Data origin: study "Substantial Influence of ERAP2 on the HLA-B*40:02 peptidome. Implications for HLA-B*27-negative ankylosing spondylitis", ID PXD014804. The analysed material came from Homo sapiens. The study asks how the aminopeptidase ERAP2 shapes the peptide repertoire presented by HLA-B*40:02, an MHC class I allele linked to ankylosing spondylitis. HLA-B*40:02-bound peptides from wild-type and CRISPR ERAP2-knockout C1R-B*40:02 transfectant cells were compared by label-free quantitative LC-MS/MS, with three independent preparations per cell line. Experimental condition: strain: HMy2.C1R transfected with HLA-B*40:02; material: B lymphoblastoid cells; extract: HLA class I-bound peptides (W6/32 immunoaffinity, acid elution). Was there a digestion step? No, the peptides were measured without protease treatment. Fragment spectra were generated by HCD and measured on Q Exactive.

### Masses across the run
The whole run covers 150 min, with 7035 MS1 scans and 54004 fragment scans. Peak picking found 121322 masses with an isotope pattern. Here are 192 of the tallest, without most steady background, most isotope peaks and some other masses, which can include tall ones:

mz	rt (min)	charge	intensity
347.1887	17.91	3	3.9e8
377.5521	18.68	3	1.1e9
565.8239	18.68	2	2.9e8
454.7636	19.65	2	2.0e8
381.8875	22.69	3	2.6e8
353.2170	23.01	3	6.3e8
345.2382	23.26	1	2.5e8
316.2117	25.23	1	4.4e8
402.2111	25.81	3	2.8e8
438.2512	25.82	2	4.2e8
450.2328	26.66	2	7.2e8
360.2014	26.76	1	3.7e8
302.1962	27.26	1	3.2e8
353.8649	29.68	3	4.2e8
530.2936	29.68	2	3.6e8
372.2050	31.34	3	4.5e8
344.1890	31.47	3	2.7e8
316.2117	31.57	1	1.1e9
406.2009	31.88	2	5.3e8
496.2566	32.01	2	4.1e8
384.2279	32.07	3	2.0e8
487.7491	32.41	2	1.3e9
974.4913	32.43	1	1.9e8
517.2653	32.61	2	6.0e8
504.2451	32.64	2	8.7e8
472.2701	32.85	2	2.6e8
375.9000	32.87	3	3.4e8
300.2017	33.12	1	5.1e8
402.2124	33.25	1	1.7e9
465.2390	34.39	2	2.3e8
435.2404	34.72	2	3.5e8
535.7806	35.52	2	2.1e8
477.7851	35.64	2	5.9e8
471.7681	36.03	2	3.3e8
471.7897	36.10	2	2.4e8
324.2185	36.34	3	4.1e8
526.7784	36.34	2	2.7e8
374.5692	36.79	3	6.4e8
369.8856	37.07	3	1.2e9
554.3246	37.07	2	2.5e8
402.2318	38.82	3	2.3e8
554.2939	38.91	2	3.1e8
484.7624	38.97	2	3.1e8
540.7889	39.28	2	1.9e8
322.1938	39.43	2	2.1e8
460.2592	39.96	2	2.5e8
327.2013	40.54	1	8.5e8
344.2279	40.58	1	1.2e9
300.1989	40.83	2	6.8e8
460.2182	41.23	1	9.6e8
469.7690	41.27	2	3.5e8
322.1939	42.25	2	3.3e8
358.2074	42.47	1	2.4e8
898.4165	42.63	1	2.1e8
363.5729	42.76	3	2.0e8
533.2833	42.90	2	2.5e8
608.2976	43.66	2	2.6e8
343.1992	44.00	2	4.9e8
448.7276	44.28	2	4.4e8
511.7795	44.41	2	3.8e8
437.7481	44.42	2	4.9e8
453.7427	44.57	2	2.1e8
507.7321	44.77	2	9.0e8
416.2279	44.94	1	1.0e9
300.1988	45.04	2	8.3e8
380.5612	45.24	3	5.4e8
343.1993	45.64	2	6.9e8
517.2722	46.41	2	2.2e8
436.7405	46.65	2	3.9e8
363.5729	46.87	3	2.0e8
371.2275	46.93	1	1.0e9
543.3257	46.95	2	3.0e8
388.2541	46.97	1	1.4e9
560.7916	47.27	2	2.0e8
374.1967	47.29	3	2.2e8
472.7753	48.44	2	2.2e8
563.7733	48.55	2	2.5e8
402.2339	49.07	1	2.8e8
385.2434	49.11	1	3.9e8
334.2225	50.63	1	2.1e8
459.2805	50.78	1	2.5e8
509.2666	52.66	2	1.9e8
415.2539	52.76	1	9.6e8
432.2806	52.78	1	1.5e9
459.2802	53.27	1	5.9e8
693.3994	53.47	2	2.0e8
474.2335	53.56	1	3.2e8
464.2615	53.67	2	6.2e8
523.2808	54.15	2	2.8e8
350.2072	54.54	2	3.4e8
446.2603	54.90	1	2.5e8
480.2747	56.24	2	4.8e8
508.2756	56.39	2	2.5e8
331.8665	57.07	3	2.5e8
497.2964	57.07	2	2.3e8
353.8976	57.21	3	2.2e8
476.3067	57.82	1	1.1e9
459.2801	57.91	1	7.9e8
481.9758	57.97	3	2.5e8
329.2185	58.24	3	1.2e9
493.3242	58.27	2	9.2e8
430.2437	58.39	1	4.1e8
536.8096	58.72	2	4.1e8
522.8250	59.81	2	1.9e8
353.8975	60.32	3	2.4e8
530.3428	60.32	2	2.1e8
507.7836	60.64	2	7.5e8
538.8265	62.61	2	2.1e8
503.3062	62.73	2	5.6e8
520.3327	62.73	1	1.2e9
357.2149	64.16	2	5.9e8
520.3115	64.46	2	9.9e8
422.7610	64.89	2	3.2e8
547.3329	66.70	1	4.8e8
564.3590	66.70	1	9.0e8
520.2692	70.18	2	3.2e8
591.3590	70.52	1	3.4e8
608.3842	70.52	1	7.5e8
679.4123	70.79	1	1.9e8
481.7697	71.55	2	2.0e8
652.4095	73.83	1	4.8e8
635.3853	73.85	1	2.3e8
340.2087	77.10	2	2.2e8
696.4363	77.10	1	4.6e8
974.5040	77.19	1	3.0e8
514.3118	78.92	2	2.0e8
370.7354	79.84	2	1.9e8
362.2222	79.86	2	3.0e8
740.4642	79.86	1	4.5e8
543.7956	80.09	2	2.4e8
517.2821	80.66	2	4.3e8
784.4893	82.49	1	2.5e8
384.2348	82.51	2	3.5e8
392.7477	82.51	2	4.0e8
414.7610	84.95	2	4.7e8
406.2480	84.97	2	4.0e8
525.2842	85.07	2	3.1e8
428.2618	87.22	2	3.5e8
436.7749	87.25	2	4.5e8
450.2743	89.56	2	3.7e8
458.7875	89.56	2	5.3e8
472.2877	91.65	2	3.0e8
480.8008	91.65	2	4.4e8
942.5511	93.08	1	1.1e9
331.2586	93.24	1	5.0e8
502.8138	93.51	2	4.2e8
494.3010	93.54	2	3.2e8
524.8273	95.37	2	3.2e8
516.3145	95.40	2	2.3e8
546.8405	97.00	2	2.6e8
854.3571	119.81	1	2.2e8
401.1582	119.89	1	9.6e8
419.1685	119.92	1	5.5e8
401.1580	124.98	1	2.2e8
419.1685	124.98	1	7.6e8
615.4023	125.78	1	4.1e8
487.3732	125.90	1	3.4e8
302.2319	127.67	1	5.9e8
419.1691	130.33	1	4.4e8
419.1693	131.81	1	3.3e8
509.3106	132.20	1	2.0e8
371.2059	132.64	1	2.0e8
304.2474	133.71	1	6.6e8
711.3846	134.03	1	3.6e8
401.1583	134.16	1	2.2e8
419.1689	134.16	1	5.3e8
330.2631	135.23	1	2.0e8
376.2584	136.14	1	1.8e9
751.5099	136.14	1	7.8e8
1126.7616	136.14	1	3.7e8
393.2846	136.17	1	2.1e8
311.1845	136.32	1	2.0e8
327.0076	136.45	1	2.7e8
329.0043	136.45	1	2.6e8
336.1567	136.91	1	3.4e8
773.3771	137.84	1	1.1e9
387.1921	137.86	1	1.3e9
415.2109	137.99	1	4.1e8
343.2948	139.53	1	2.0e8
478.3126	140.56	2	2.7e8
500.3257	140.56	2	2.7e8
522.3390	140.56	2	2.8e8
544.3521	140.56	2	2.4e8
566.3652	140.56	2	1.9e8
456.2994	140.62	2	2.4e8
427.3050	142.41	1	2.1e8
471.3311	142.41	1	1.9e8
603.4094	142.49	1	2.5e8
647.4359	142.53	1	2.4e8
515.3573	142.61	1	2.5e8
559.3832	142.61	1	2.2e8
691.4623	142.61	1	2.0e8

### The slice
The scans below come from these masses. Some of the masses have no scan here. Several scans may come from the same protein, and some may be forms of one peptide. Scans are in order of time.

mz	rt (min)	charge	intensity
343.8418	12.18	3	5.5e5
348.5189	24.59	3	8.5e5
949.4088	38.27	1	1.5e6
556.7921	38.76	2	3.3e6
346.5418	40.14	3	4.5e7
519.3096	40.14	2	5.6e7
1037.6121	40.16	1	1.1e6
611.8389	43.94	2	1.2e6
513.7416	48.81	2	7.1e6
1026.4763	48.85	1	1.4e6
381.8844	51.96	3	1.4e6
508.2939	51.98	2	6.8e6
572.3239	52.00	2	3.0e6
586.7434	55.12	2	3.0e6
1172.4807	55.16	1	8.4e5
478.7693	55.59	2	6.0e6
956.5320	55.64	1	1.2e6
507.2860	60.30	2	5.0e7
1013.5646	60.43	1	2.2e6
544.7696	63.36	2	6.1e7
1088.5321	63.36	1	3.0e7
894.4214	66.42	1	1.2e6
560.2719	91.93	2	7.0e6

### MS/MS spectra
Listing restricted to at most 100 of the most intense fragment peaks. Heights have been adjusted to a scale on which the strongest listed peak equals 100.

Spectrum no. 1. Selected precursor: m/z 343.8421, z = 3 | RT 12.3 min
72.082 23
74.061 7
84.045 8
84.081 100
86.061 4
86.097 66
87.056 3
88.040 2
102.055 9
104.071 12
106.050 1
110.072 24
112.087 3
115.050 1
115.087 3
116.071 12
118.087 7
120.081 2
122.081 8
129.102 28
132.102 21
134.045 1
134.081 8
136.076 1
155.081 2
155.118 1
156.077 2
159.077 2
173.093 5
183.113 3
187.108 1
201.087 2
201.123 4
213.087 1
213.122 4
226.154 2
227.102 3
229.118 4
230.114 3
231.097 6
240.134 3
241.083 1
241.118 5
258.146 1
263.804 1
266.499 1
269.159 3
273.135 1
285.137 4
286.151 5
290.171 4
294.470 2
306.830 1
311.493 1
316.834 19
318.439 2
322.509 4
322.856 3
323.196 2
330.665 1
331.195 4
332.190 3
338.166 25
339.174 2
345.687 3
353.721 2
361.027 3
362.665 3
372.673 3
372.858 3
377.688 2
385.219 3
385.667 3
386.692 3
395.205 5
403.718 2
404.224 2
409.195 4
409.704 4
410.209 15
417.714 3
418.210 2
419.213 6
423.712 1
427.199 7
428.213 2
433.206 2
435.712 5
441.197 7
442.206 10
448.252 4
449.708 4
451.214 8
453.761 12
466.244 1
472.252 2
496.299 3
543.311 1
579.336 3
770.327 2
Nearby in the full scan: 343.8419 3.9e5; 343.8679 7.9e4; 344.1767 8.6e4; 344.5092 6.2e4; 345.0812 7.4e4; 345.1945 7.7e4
Assignments: 132.102 -> y1 +L, 269.159 -> y2 +H, 496.299 -> y4 +AR, 386.692 -> y6(2+) +EM[Oxidation], 451.214 -> y7(2+) +E, 258.146 -> b2 +KE, 579.336 -> y5-CH4SO, 377.688 -> y6-H2O(2+), 419.213 -> y7-CH4SO(2+), 442.206 -> y7-H2O(2+), 240.134 -> b2-H2O, 241.118 -> b2-NH3, 372.673 -> b6-NH3(2+), 441.197 -> b7-NH3(2+), 322.509 -> precursor-CH4SO(3+), 338.166 -> precursor-NH3(3+), 84.045 -> imm. E-H2O, 84.081 -> imm. K-NH3, 86.097 -> imm. L/I, 102.055 -> imm. E, 110.072 -> imm. H, 112.087 -> imm. R-NH3
Best candidate: KEEM[Oxidation]ARHL
Conf.: confident, 99%
Protein: Vimentin (VIM, P08670) (or a close relative)

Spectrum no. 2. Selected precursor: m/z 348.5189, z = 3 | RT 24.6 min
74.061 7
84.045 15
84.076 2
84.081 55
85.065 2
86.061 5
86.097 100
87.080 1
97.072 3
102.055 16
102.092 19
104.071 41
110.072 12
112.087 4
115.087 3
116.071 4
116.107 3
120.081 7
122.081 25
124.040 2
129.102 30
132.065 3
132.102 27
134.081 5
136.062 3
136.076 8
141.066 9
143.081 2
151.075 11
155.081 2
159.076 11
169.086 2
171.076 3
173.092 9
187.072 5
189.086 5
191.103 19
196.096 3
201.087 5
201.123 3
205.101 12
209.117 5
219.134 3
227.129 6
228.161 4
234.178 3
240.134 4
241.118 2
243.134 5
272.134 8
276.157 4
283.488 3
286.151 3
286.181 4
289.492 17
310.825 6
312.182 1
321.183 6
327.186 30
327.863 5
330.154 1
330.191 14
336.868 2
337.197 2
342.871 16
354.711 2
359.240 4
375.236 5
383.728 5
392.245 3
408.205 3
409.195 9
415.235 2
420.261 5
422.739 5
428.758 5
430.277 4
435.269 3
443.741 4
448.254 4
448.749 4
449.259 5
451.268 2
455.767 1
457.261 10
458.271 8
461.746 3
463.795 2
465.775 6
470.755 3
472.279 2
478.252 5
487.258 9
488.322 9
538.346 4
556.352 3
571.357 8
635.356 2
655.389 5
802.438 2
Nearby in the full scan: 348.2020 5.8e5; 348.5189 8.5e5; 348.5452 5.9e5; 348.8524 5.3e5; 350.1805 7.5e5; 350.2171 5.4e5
Assignments: 132.102 -> y1 +L, 219.134 -> y2 +S, 375.236 -> y3 +R, 488.322 -> y4 +I, 635.356 -> y5 +M[Oxidation], 272.134 -> b2 +RD, 409.195 -> b3 +H, 205.101 -> b3(2+), 201.123 -> y2-H2O, 571.357 -> y5-CH4SO, 196.096 -> b3-H2O(2+), 327.186 -> precursor-CH4SO(3+), 86.097 -> imm. L/I, 110.072 -> imm. H, 112.087 -> imm. R-NH3
Best candidate: RDHM[Oxidation]IRSL
Conf.: fairly confident, 95%
Protein: Kynurenine--oxoglutarate transaminase 1 (KYAT1, Q16773)

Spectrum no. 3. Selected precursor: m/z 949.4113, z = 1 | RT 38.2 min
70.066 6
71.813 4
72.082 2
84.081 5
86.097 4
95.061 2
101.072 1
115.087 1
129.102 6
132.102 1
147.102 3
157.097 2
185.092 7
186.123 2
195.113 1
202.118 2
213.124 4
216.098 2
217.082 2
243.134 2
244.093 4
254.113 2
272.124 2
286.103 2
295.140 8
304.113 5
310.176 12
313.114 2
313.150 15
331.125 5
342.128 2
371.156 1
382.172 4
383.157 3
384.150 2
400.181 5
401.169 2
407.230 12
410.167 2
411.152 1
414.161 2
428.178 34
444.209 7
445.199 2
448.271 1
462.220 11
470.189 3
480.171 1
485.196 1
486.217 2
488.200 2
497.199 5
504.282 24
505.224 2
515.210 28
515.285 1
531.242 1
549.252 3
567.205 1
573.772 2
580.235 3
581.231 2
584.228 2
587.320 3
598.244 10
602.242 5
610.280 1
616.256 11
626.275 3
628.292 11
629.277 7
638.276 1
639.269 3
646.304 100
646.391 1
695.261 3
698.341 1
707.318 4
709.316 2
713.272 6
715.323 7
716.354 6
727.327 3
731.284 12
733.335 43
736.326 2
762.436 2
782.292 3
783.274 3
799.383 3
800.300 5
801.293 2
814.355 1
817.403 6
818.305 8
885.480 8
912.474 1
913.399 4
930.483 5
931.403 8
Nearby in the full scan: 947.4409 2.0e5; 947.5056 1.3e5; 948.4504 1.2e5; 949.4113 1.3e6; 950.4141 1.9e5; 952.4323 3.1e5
Assignments: 132.102 -> y1 +L, 462.220 -> y4 +QDS, 549.252 -> y5 +S, 646.304 -> y6 +P, 733.335 -> y7 +S, 217.082 -> b2 +SE, 304.113 -> b3 +S, 401.169 -> b4 +P, 488.200 -> b5 +S, 616.256 -> b6 +Q, 731.284 -> b7 +D, 444.209 -> y4-H2O, 531.242 -> y5-H2O, 628.292 -> y6-H2O, 629.277 -> y6-NH3, 715.323 -> y7-H2O, 383.157 -> b4-H2O, 470.189 -> b5-H2O, 598.244 -> b6-H2O, 713.272 -> b7-H2O, 800.300 -> b8-H2O, 801.293 -> b8-NH3, 931.403 -> precursor-H2O, 157.097 -> SP-CO internal, 185.092 -> SP internal, 216.098 -> SQ internal, 244.093 -> QD internal, 254.113 -> SPS-H2O internal, 272.124 -> SPS internal, 295.140 -> PSQ-H2O internal, 313.114 -> SQD-H2O internal, 313.150 -> PSQ internal, 331.125 -> SQD internal, 400.181 -> SPSQ internal, 428.178 -> PSQD internal, 515.210 -> PSQDS internal, 70.066 -> imm. P, 86.097 -> imm. L/I, 101.072 -> imm. Q
Best candidate: SESPSQDSL
Conf.: confident, 99%
Protein: Kanadaptin (SLC4A1AP, Q9BWU0)

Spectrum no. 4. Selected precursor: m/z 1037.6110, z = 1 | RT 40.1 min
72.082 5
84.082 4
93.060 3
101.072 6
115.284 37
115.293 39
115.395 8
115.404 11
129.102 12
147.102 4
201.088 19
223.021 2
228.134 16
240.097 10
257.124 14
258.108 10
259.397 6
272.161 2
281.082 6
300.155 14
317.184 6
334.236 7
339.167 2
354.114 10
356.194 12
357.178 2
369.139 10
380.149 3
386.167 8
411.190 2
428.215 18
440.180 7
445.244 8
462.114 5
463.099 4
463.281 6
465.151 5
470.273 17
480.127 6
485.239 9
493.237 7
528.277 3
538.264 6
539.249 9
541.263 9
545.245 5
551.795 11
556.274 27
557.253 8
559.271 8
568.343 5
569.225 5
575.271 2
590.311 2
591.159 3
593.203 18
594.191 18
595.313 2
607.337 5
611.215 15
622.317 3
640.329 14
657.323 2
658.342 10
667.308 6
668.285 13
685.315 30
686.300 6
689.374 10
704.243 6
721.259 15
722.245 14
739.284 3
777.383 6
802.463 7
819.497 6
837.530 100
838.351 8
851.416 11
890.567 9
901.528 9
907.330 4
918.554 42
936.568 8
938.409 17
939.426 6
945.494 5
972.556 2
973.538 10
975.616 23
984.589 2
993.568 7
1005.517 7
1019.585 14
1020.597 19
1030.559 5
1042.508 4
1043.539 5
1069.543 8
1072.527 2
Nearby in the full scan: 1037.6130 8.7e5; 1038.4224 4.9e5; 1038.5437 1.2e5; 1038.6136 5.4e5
Assignments: 568.343 -> y5, 837.530 -> y7 +IR, 201.088 -> b2 +AE, 470.273 -> b4 +IR, 607.337 -> b5 +H, 819.497 -> b7 +VL, 918.554 -> b8 +V, 590.311 -> b5-NH3, 689.374 -> b6-NH3, 802.463 -> b7-NH3, 901.528 -> b8-NH3, 1019.585 -> precursor-H2O, 1020.597 -> precursor-NH3, 72.082 -> imm. V
Best candidate: AEIRHVLVT
Conf.: confident, 98%
Protein: Myosin light polypeptide 6 (MYL6, P60660)

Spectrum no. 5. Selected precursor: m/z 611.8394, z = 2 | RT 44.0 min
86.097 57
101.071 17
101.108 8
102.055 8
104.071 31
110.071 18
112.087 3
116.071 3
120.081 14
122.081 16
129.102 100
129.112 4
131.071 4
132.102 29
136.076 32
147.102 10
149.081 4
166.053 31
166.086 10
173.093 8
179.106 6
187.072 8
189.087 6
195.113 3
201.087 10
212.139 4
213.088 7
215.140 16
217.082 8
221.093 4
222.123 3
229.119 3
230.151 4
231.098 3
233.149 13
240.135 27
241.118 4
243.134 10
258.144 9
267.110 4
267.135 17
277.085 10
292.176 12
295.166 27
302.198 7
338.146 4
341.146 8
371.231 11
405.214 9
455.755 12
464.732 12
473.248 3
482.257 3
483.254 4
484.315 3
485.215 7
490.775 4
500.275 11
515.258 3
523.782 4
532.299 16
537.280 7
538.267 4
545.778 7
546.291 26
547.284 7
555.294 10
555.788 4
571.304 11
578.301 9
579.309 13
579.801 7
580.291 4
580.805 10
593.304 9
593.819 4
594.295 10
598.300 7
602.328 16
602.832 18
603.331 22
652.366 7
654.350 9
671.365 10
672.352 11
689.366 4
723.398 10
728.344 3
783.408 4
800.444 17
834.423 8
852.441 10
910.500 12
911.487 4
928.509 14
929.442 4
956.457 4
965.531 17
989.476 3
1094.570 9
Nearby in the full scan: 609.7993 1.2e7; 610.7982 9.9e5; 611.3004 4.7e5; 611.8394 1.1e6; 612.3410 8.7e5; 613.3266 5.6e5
Assignments: 132.102 -> y1 +L, 295.166 -> y2 +Y, 652.366 -> y5 +TKQ, 723.398 -> y6 +A, 852.441 -> y7 +E, 965.531 -> y8 +L, 1094.570 -> y9 +E, 258.144 -> b2 +KE, 371.231 -> b3 +L, 500.275 -> b4 +E, 571.304 -> b5 +A, 672.352 -> b6 +T, 800.444 -> b7 +K, 928.509 -> b8 +Q, 546.291 -> b9(2+) +Y, 405.214 -> y3-H2O, 834.423 -> y7-H2O, 240.135 -> b2-H2O, 241.118 -> b2-NH3, 482.257 -> b4-H2O, 483.254 -> b4-NH3, 654.350 -> b6-H2O, 910.500 -> b8-H2O, 911.487 -> b8-NH3, 455.755 -> b8-H2O(2+), 537.280 -> b9-H2O(2+), 101.108 -> a1, 230.151 -> a2, 602.832 -> precursor-H2O(2+), 603.331 -> precursor-NH3(2+), 173.093 -> AT internal, 201.087 -> EA internal, 215.140 -> EL-CO internal, 243.134 -> EL internal, 86.097 -> imm. L/I, 101.071 -> imm. Q, 102.055 -> imm. E, 136.076 -> imm. Y
Best candidate: KELEATKQYL
Conf.: confident, 99%
Protein: Kinesin-like protein KIF26B (KIF26B, Q2KJY2)

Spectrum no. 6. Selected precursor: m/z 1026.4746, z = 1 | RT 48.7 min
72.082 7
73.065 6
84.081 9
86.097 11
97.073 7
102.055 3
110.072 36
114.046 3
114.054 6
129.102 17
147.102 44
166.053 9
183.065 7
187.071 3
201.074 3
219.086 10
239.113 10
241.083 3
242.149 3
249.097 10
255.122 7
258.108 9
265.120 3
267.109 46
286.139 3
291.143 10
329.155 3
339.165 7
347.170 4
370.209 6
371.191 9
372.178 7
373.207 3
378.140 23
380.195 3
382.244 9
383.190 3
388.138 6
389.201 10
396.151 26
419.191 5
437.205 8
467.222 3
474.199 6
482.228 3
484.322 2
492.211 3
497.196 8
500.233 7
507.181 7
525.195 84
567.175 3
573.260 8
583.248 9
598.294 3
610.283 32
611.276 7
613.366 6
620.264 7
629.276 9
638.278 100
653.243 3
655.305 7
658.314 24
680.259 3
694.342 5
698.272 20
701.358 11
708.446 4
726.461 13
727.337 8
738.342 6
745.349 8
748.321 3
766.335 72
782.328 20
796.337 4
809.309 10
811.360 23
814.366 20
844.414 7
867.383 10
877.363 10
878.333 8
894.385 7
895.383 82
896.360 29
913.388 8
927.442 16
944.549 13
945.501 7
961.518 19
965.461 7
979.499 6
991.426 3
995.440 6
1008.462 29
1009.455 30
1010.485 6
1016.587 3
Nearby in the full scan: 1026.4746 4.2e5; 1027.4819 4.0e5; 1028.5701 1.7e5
Assignments: 389.201 -> y3 +QEL, 267.109 -> b2 +HE, 396.151 -> b3 +E, 525.195 -> b4 +E, 638.278 -> b5 +I, 766.335 -> b6 +Q, 895.383 -> b7 +E, 371.191 -> y3-H2O, 507.181 -> b4-H2O, 620.264 -> b5-H2O, 748.321 -> b6-H2O, 877.363 -> b7-H2O, 239.113 -> a2, 497.196 -> a4, 610.283 -> a5, 738.342 -> a6, 867.383 -> a7, 1008.462 -> precursor-H2O, 1009.455 -> precursor-NH3, 242.149 -> IQ internal, 258.108 -> QE internal, 372.178 -> EEI internal, 388.138 -> EEE internal, 500.233 -> EEIQ internal, 86.097 -> imm. L/I, 102.055 -> imm. E, 110.072 -> imm. H
Best candidate: HEEEIQEL
Conf.: confident, 98%
Protein: Vimentin (VIM, P08670)

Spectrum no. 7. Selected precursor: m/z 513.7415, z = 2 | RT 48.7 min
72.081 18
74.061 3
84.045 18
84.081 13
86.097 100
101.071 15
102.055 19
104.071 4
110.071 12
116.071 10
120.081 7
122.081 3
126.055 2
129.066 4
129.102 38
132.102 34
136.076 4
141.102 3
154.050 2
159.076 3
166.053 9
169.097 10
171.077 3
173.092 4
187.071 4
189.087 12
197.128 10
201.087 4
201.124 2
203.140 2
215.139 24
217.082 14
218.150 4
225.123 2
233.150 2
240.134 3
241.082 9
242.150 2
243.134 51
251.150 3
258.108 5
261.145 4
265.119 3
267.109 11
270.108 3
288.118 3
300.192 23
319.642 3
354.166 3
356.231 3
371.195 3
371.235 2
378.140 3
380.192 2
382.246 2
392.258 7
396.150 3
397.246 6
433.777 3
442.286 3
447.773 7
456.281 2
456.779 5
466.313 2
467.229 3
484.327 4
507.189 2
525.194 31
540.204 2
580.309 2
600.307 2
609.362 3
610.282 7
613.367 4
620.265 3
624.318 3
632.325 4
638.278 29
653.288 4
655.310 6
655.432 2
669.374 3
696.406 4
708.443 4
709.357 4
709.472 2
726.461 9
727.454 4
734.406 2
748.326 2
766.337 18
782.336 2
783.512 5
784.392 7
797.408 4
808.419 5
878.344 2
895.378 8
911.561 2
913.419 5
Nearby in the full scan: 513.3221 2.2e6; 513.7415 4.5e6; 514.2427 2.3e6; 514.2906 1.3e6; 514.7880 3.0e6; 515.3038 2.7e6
The same neutral mass as scan 6, in a different charge state and at about the same time. The peaks in common include scan 6's b2, b3, b4, b5, b6 and b7.
Assignments: 132.102 -> y1 +L, 261.145 -> y2 +E, 267.109 -> b2 +HE, 396.150 -> b3 +E, 525.194 -> b4 +E, 638.278 -> b5 +I, 319.642 -> b5(2+), 766.337 -> b6 +Q, 895.378 -> b7 +E, 243.134 -> y2-H2O, 371.195 -> y3-H2O, 378.140 -> b3-H2O, 507.189 -> b4-H2O, 620.265 -> b5-H2O, 748.326 -> b6-H2O, 878.344 -> b7-NH3, 610.282 -> a5, 84.045 -> imm. E-H2O, 86.097 -> imm. L/I, 101.071 -> imm. Q, 102.055 -> imm. E, 110.071 -> imm. H
Best candidate: HEEEIQEL
Conf.: confident, 98%
Protein: Vimentin (VIM, P08670)

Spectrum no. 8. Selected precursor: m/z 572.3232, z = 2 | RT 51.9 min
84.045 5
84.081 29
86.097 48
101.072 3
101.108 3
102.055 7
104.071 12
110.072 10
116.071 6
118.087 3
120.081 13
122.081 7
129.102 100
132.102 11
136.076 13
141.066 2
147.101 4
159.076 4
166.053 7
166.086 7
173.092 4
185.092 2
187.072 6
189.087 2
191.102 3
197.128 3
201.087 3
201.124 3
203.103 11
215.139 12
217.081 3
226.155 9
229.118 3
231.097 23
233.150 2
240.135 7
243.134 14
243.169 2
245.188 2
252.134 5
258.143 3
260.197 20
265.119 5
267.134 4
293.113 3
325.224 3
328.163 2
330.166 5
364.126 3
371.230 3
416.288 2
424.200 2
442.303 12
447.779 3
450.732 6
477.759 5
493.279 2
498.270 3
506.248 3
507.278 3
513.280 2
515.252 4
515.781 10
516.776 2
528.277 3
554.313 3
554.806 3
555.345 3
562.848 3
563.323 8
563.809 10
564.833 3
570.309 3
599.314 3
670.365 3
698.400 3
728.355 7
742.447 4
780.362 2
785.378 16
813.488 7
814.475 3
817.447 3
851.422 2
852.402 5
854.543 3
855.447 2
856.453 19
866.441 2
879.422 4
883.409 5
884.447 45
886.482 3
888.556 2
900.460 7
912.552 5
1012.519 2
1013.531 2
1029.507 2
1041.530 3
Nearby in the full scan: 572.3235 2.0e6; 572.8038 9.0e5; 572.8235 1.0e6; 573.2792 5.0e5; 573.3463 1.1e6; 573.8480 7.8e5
Assignments: 132.102 -> y1 +L, 260.197 -> y2 +K, 416.288 -> y4 +GV, 528.277 -> b4, 599.314 -> b5 +A, 728.355 -> b6 +E, 785.378 -> b7 +G, 884.447 -> b8 +V, 243.169 -> y2-NH3, 866.441 -> b8-H2O, 856.453 -> a8, 563.809 -> precursor-NH3(2+), 84.045 -> imm. E-H2O, 84.081 -> imm. K-NH3, 86.097 -> imm. L/I, 101.108 -> imm. K, 102.055 -> imm. E
Best candidate: RELEAEGVKL
Conf.: confident, 99%
Protein: [F-actin]-monooxygenase MICAL1 (MICAL1, Q8TDZ2)

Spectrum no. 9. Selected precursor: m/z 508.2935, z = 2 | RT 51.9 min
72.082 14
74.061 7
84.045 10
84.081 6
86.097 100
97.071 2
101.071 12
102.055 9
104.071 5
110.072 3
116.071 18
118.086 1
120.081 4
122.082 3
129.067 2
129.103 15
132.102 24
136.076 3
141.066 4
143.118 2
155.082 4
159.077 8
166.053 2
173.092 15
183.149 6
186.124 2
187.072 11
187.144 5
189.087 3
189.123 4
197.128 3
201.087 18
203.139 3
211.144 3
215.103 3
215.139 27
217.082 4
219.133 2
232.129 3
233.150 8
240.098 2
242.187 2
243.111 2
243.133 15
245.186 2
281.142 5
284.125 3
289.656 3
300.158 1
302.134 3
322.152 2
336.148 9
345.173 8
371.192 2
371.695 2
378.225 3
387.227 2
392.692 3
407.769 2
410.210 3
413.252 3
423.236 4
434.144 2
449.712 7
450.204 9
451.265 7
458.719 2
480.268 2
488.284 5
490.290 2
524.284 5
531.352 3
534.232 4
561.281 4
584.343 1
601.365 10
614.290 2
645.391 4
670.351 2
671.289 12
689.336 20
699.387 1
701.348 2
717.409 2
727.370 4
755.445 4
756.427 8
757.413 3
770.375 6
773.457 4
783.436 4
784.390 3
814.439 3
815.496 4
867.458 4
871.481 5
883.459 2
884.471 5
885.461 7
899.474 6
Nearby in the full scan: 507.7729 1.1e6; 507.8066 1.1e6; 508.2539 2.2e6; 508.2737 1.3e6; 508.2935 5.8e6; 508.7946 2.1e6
Assignments: 132.102 -> y1 +L, 233.150 -> y2 +T, 531.352 -> y5 +GKI, 645.391 -> y6 +N, 773.457 -> y7 +Q, 387.227 -> y7(2+), 243.133 -> b2 +LE, 371.192 -> b3 +Q, 670.351 -> b6 +NGK, 783.436 -> b7 +I, 884.471 -> b8 +T, 755.445 -> y7-H2O, 756.427 -> y7-NH3, 378.225 -> y7-H2O(2+), 885.461 -> y8-NH3, 867.458 -> b8-NH3, 215.139 -> a2, 413.252 -> NGKI internal, 74.061 -> imm. T, 84.045 -> imm. E-H2O, 84.081 -> imm. K-NH3, 86.097 -> imm. L/I, 101.071 -> imm. Q, 102.055 -> imm. E
Best candidate: LEQNGKITL
Conf.: confident, 99%
Protein: Ectopic P granules protein 5 homolog (EPG5, Q9HCE0)

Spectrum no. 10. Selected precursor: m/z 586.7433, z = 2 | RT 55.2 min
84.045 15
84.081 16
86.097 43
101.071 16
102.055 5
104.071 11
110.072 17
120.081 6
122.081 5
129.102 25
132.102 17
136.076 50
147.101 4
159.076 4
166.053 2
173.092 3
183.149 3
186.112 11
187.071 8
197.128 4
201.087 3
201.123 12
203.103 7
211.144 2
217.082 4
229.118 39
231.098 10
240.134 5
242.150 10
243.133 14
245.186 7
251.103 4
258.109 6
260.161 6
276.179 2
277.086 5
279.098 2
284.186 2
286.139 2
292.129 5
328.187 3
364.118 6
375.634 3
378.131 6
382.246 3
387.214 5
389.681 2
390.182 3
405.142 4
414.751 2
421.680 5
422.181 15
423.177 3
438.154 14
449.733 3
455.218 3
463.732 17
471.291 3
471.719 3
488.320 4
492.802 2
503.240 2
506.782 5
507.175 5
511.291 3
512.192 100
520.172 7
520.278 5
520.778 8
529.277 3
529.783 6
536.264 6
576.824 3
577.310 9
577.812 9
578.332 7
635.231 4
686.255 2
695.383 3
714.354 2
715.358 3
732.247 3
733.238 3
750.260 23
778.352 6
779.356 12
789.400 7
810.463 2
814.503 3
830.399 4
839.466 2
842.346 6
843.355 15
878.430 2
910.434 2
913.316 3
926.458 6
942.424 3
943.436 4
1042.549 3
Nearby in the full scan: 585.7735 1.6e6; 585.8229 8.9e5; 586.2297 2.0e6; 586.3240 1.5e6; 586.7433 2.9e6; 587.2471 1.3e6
Assignments: 132.102 -> y1 +L, 260.161 -> y2 +Q, 231.098 -> b2 +TE, 378.131 -> b3 +M[Oxidation], 507.175 -> b4 +E, 635.231 -> b5 +Q, 750.260 -> b6 +D, 913.316 -> b7 +Y, 242.150 -> y2-H2O, 243.133 -> y2-NH3, 732.247 -> b6-H2O, 733.238 -> b6-NH3, 203.103 -> a2, 405.142 -> M[Oxidation]EQ internal, 520.172 -> M[Oxidation]EQD internal, 84.045 -> imm. E-H2O, 86.097 -> imm. L/I, 101.071 -> imm. Q, 102.055 -> imm. E, 136.076 -> imm. Y
Best candidate: TEM[Oxidation]EQDYQL
Conf.: confident, 99%
Protein: Serglycin (SRGN, P10124)

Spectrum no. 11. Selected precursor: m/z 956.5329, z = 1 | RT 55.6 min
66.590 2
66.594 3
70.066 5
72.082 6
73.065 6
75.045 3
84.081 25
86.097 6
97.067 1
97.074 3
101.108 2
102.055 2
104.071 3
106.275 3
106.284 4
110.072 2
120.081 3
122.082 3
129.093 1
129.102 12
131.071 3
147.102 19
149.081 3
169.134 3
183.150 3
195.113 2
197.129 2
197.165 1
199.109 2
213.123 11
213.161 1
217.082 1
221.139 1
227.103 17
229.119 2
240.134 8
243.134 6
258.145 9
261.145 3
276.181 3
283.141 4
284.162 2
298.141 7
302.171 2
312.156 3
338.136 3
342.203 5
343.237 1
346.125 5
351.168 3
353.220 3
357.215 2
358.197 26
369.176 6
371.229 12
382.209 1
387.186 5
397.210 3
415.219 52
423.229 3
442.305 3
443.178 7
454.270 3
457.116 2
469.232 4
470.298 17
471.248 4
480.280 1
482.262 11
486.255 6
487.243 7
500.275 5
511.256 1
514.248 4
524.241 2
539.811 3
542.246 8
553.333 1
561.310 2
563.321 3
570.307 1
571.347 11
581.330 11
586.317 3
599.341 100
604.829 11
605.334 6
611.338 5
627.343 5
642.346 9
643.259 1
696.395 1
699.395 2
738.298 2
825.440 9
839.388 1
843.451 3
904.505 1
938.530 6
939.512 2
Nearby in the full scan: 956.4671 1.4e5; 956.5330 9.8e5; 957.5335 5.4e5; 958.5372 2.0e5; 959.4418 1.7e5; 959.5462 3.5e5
Assignments: 261.145 -> y2 +EL, 358.197 -> y3 +P, 487.243 -> y4 +E, 586.317 -> y5 +V, 699.395 -> y6 +I, 258.145 -> b2 +KE, 371.229 -> b3 +I, 470.298 -> b4 +V, 599.341 -> b5 +E, 696.395 -> b6 +P, 825.440 -> b7 +E, 243.134 -> y2-H2O, 469.232 -> y4-H2O, 581.330 -> b5-H2O, 101.108 -> a1, 343.237 -> a3, 442.305 -> a4, 571.347 -> a5, 938.530 -> precursor-H2O, 939.512 -> precursor-NH3, 342.203 -> EIV internal, 471.248 -> EIVE internal, 70.066 -> imm. P, 72.082 -> imm. V, 84.081 -> imm. K-NH3, 86.097 -> imm. L/I, 102.055 -> imm. E
Best candidate: KEIVEPEL
Conf.: confident, 99%
Protein: Cytoskeleton-associated protein 5 (CKAP5, Q14008)
Probably mixed in: TEDPVPEAV (1+, m/z 956.46): 346.125 -> b3, 415.219 -> y4, 443.178 -> b4, 542.246 -> b5, 611.338 -> y6

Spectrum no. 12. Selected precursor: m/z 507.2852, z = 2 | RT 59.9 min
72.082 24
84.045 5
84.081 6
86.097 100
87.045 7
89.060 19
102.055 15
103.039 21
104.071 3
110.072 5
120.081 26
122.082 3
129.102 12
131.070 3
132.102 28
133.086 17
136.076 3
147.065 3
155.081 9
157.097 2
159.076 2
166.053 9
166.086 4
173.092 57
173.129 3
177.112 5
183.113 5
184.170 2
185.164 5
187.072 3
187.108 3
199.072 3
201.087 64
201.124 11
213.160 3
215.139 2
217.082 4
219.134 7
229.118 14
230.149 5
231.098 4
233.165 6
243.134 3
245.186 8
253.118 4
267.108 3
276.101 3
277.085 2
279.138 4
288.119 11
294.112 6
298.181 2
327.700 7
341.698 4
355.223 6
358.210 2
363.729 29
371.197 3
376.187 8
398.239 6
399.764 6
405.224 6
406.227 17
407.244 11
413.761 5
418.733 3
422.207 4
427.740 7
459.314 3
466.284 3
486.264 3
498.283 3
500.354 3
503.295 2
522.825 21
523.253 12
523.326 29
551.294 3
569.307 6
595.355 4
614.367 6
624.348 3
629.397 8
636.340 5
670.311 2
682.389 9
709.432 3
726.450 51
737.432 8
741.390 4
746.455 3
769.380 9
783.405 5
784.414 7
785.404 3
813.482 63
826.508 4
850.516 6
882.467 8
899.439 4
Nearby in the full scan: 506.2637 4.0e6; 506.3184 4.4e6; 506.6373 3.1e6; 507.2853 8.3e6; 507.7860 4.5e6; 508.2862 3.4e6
Assignments: 132.102 -> y1 +L, 245.186 -> y2 +L, 500.354 -> y4 +RV, 629.397 -> y5 +E, 726.450 -> y6 +P, 363.729 -> y6(2+), 813.482 -> y7 +S, 407.244 -> y7(2+), 201.087 -> b2 +AE, 288.119 -> b3 +S, 670.311 -> b6 +PER, 769.380 -> b7 +V, 882.467 -> b8 +L, 398.239 -> y7-H2O(2+), 376.187 -> b7-H2O(2+), 173.092 -> a2, 741.390 -> a7, 498.283 -> precursor-H2O(2+), 185.164 -> VL-CO internal, 199.072 -> ES-H2O internal, 213.160 -> VL internal, 217.082 -> ES internal, 595.355 -> PERVL internal, 72.082 -> imm. V, 84.045 -> imm. E-H2O, 86.097 -> imm. L/I, 102.055 -> imm. E
Best candidate: AESPERVLL
Conf.: confident, 99%
Protein: Protein THEMIS2 (THEMIS2, Q5TEJ8)

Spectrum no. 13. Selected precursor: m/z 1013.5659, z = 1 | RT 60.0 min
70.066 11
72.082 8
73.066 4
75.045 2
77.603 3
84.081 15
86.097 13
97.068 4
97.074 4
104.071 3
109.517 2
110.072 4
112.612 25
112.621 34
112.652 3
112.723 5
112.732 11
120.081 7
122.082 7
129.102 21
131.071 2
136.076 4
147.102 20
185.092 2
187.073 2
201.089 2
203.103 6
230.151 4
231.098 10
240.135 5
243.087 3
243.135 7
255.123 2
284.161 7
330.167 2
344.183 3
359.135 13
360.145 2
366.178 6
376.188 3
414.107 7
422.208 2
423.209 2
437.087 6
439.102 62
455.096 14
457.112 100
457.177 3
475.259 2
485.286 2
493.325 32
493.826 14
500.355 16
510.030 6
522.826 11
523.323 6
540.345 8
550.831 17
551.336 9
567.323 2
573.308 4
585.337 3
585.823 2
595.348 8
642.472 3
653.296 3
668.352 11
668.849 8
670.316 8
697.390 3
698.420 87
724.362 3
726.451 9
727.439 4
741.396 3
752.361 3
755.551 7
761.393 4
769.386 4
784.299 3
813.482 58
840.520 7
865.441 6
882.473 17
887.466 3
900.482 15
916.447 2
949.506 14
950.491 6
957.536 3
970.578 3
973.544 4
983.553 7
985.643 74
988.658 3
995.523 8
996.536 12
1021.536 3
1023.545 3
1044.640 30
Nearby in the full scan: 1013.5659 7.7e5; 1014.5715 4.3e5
The same neutral mass as scan 12, in a different charge state and at about the same time. Shared peaks include that scan's b2, b6, b7, b8, y4, y6 and y7.
Assignments: 500.355 -> y4, 726.451 -> y6 +PE, 813.482 -> y7 +S, 201.089 -> b2 +AE, 670.316 -> b6, 769.386 -> b7 +V, 882.473 -> b8 +L, 653.296 -> b6-NH3, 752.361 -> b7-NH3, 865.441 -> b8-NH3, 996.536 -> precursor-NH3, 70.066 -> imm. P, 72.082 -> imm. V, 86.097 -> imm. L/I
Best candidate: AESPERVLL
Conf.: confident, 99%
Protein: Protein THEMIS2 (THEMIS2, Q5TEJ8)

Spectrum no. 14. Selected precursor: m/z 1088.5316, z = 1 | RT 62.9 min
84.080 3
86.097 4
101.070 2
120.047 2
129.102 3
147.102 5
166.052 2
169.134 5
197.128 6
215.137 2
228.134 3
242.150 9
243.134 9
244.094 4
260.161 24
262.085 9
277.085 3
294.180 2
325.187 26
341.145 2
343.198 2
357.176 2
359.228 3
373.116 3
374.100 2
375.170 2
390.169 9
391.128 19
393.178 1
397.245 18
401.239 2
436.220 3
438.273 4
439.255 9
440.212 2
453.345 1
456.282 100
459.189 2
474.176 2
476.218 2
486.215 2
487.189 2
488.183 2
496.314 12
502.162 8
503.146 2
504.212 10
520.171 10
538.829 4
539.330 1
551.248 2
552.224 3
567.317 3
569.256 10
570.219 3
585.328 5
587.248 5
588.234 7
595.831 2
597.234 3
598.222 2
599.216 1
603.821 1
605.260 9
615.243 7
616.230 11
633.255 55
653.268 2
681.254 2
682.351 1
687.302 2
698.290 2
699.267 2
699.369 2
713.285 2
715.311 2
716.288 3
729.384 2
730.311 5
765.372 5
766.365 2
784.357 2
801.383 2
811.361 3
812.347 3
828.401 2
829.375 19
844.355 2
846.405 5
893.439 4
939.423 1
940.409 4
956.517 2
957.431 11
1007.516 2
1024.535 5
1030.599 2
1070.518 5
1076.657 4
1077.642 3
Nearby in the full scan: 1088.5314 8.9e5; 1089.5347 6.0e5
Assignments: 260.161 -> y2 +QL, 359.228 -> y3 +V, 456.282 -> y4 +P, 585.328 -> y5 +E, 699.369 -> y6 +N, 846.405 -> y7 +M[Oxidation], 243.134 -> b2 +IE, 390.169 -> b3 +M[Oxidation], 504.212 -> b4 +N, 633.255 -> b5 +E, 730.311 -> b6 +P, 829.375 -> b7 +V, 957.431 -> b8 +Q, 242.150 -> y2-H2O, 438.273 -> y4-H2O, 439.255 -> y4-NH3, 567.317 -> y5-H2O, 828.401 -> y7-H2O, 440.212 -> b4-CH4SO, 487.189 -> b4-NH3, 569.256 -> b5-CH4SO, 615.243 -> b5-H2O, 616.230 -> b5-NH3, 713.285 -> b6-NH3, 811.361 -> b7-H2O, 812.347 -> b7-NH3, 893.439 -> b8-CH4SO, 939.423 -> b8-H2O, 940.409 -> b8-NH3, 215.137 -> a2, 476.218 -> a4, 605.260 -> a5, 801.383 -> a7, 1024.535 -> precursor-CH4SO, 1070.518 -> precursor-H2O, 169.134 -> PV-CO internal, 197.128 -> PV internal, 228.134 -> VQ internal, 244.094 -> NE internal, 262.085 -> M[Oxidation]N internal, 277.085 -> EM[Oxidation] internal, 325.187 -> PVQ internal, 341.145 -> NEP internal, 373.116 -> EM[Oxidation]N-H2O internal, 391.128 -> EM[Oxidation]N internal, 488.183 -> M[Oxidation]NEP internal, 520.171 -> EM[Oxidation]NE internal, 86.097 -> imm. L/I, 101.070 -> imm. Q
Best candidate: IEM[Oxidation]NEPVQL
Conf.: confident, 99%
Protein: Proliferating cell nuclear antigen (PCNA, P12004)

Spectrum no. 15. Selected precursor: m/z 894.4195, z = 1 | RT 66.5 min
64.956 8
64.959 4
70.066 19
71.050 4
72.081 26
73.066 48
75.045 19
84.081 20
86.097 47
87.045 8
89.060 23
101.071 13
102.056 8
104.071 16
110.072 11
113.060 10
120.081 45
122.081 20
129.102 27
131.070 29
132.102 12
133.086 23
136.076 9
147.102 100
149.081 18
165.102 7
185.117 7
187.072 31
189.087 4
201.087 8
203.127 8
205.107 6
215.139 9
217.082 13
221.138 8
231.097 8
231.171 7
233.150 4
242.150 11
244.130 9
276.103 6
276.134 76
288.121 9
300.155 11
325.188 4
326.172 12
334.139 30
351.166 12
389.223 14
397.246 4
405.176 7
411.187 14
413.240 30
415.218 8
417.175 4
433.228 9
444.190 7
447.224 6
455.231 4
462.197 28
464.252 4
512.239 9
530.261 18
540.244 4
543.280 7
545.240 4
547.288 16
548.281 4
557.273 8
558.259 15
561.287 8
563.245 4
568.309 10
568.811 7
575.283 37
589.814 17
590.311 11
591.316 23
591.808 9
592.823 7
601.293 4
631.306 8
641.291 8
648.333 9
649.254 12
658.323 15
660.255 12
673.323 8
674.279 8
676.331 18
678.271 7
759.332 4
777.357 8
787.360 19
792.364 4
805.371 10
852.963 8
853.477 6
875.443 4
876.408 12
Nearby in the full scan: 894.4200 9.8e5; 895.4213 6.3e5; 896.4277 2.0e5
Assignments: 433.228 -> y4, 561.287 -> y5 +Q, 187.072 -> b2 +GE, 334.139 -> b3 +F, 462.197 -> b4 +Q, 575.283 -> b5 +L, 676.331 -> b6 +T, 805.371 -> b7 +E, 201.087 -> y2-H2O, 415.218 -> y4-H2O, 543.280 -> y5-H2O, 444.190 -> b4-H2O, 557.273 -> b5-H2O, 558.259 -> b5-NH3, 658.323 -> b6-H2O, 787.360 -> b7-H2O, 547.288 -> a5, 648.333 -> a6, 876.408 -> precursor-H2O, 405.176 -> EFQ internal, 86.097 -> imm. L/I, 101.071 -> imm. Q, 102.056 -> imm. E, 120.081 -> imm. F
Best candidate: GEFQLTEA
Conf.: confident, 99%
Protein: Transmembrane protein 131-like (TMEM131L, A2VDJ0)

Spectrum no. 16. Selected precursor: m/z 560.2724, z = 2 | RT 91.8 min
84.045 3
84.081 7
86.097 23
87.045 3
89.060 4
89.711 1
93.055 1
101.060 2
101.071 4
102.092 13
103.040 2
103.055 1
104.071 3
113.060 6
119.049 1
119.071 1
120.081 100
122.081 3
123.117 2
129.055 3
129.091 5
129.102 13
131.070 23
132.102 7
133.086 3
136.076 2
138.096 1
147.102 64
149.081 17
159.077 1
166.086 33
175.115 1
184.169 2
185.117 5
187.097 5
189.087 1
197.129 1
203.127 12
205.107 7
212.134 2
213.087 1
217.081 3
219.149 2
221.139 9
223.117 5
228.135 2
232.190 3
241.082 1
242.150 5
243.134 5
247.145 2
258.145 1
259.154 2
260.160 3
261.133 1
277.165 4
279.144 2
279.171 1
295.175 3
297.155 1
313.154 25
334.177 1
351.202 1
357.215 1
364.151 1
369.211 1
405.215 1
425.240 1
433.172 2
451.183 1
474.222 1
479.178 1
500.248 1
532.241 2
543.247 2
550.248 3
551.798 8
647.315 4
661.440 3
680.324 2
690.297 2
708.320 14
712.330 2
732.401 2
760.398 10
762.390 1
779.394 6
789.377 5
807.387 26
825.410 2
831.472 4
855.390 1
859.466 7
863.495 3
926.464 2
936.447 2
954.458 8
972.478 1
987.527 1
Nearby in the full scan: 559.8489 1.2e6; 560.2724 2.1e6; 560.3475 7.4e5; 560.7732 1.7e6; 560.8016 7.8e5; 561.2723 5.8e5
Assignments: 166.086 -> y1 +F, 313.154 -> y2 +F, 258.145 -> b2 +KE, 474.222 -> b4 +SE, 708.320 -> b6 +SF, 807.387 -> b7 +V, 954.458 -> b8 +F, 789.377 -> b7-H2O, 936.447 -> b8-H2O, 680.324 -> a6, 779.394 -> a7, 926.464 -> a8, 334.177 -> SFV internal, 364.151 -> ESF internal, 451.183 -> SESF internal, 84.045 -> imm. E-H2O, 84.081 -> imm. K-NH3, 120.081 -> imm. F
Best candidate: KESESFVFF
Conf.: confident, 99%
Protein: Transmembrane protein 131-like (TMEM131L, A2VDJ0)

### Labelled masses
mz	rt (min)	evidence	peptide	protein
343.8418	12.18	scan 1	KEEM[Oxidation]ARHL	VIM (or a close relative)
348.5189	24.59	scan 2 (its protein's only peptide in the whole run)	RDHM[Oxidation]IRSL	KYAT1 (rests on one peptide)
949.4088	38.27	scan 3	SESPSQDSL	SLC4A1AP
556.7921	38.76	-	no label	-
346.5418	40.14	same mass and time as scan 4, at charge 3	AEIRHVLVT	MYL6
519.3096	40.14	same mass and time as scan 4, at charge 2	AEIRHVLVT	MYL6
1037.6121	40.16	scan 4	AEIRHVLVT	MYL6
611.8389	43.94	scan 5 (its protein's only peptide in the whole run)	KELEATKQYL	KIF26B (rests on one peptide)
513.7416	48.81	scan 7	HEEEIQEL	VIM
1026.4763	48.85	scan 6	HEEEIQEL	VIM
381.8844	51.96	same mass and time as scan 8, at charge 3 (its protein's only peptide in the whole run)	RELEAEGVKL	MICAL1 (rests on one peptide)
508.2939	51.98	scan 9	LEQNGKITL	EPG5
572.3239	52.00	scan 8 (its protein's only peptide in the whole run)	RELEAEGVKL	MICAL1 (rests on one peptide)
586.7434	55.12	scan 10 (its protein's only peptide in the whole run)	TEM[Oxidation]EQDYQL	SRGN (rests on one peptide)
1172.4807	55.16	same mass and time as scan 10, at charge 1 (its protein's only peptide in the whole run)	TEM[Oxidation]EQDYQL	SRGN (rests on one peptide)
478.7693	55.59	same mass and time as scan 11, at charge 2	KEIVEPEL	CKAP5
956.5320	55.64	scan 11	KEIVEPEL	CKAP5
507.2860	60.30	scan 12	AESPERVLL	THEMIS2
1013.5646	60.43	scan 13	AESPERVLL	THEMIS2
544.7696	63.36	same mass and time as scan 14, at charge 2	IEM[Oxidation]NEPVQL	PCNA
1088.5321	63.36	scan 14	IEM[Oxidation]NEPVQL	PCNA
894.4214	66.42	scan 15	GEFQLTEA	TMEM131L
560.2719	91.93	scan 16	KESESFVFF	TMEM131L

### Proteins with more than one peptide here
- Scans 1, 6 and 7: 2 peptides of Vimentin (VIM, P08670). These scans cover residues 238-245 and 373-380 of its 466 residues. 1 of the peptides could also come from a close relative.
- Scans 15 and 16: 2 peptides of Transmembrane protein 131-like (TMEM131L, A2VDJ0). These scans cover residues 572-580 and 653-660 of its 1609 residues.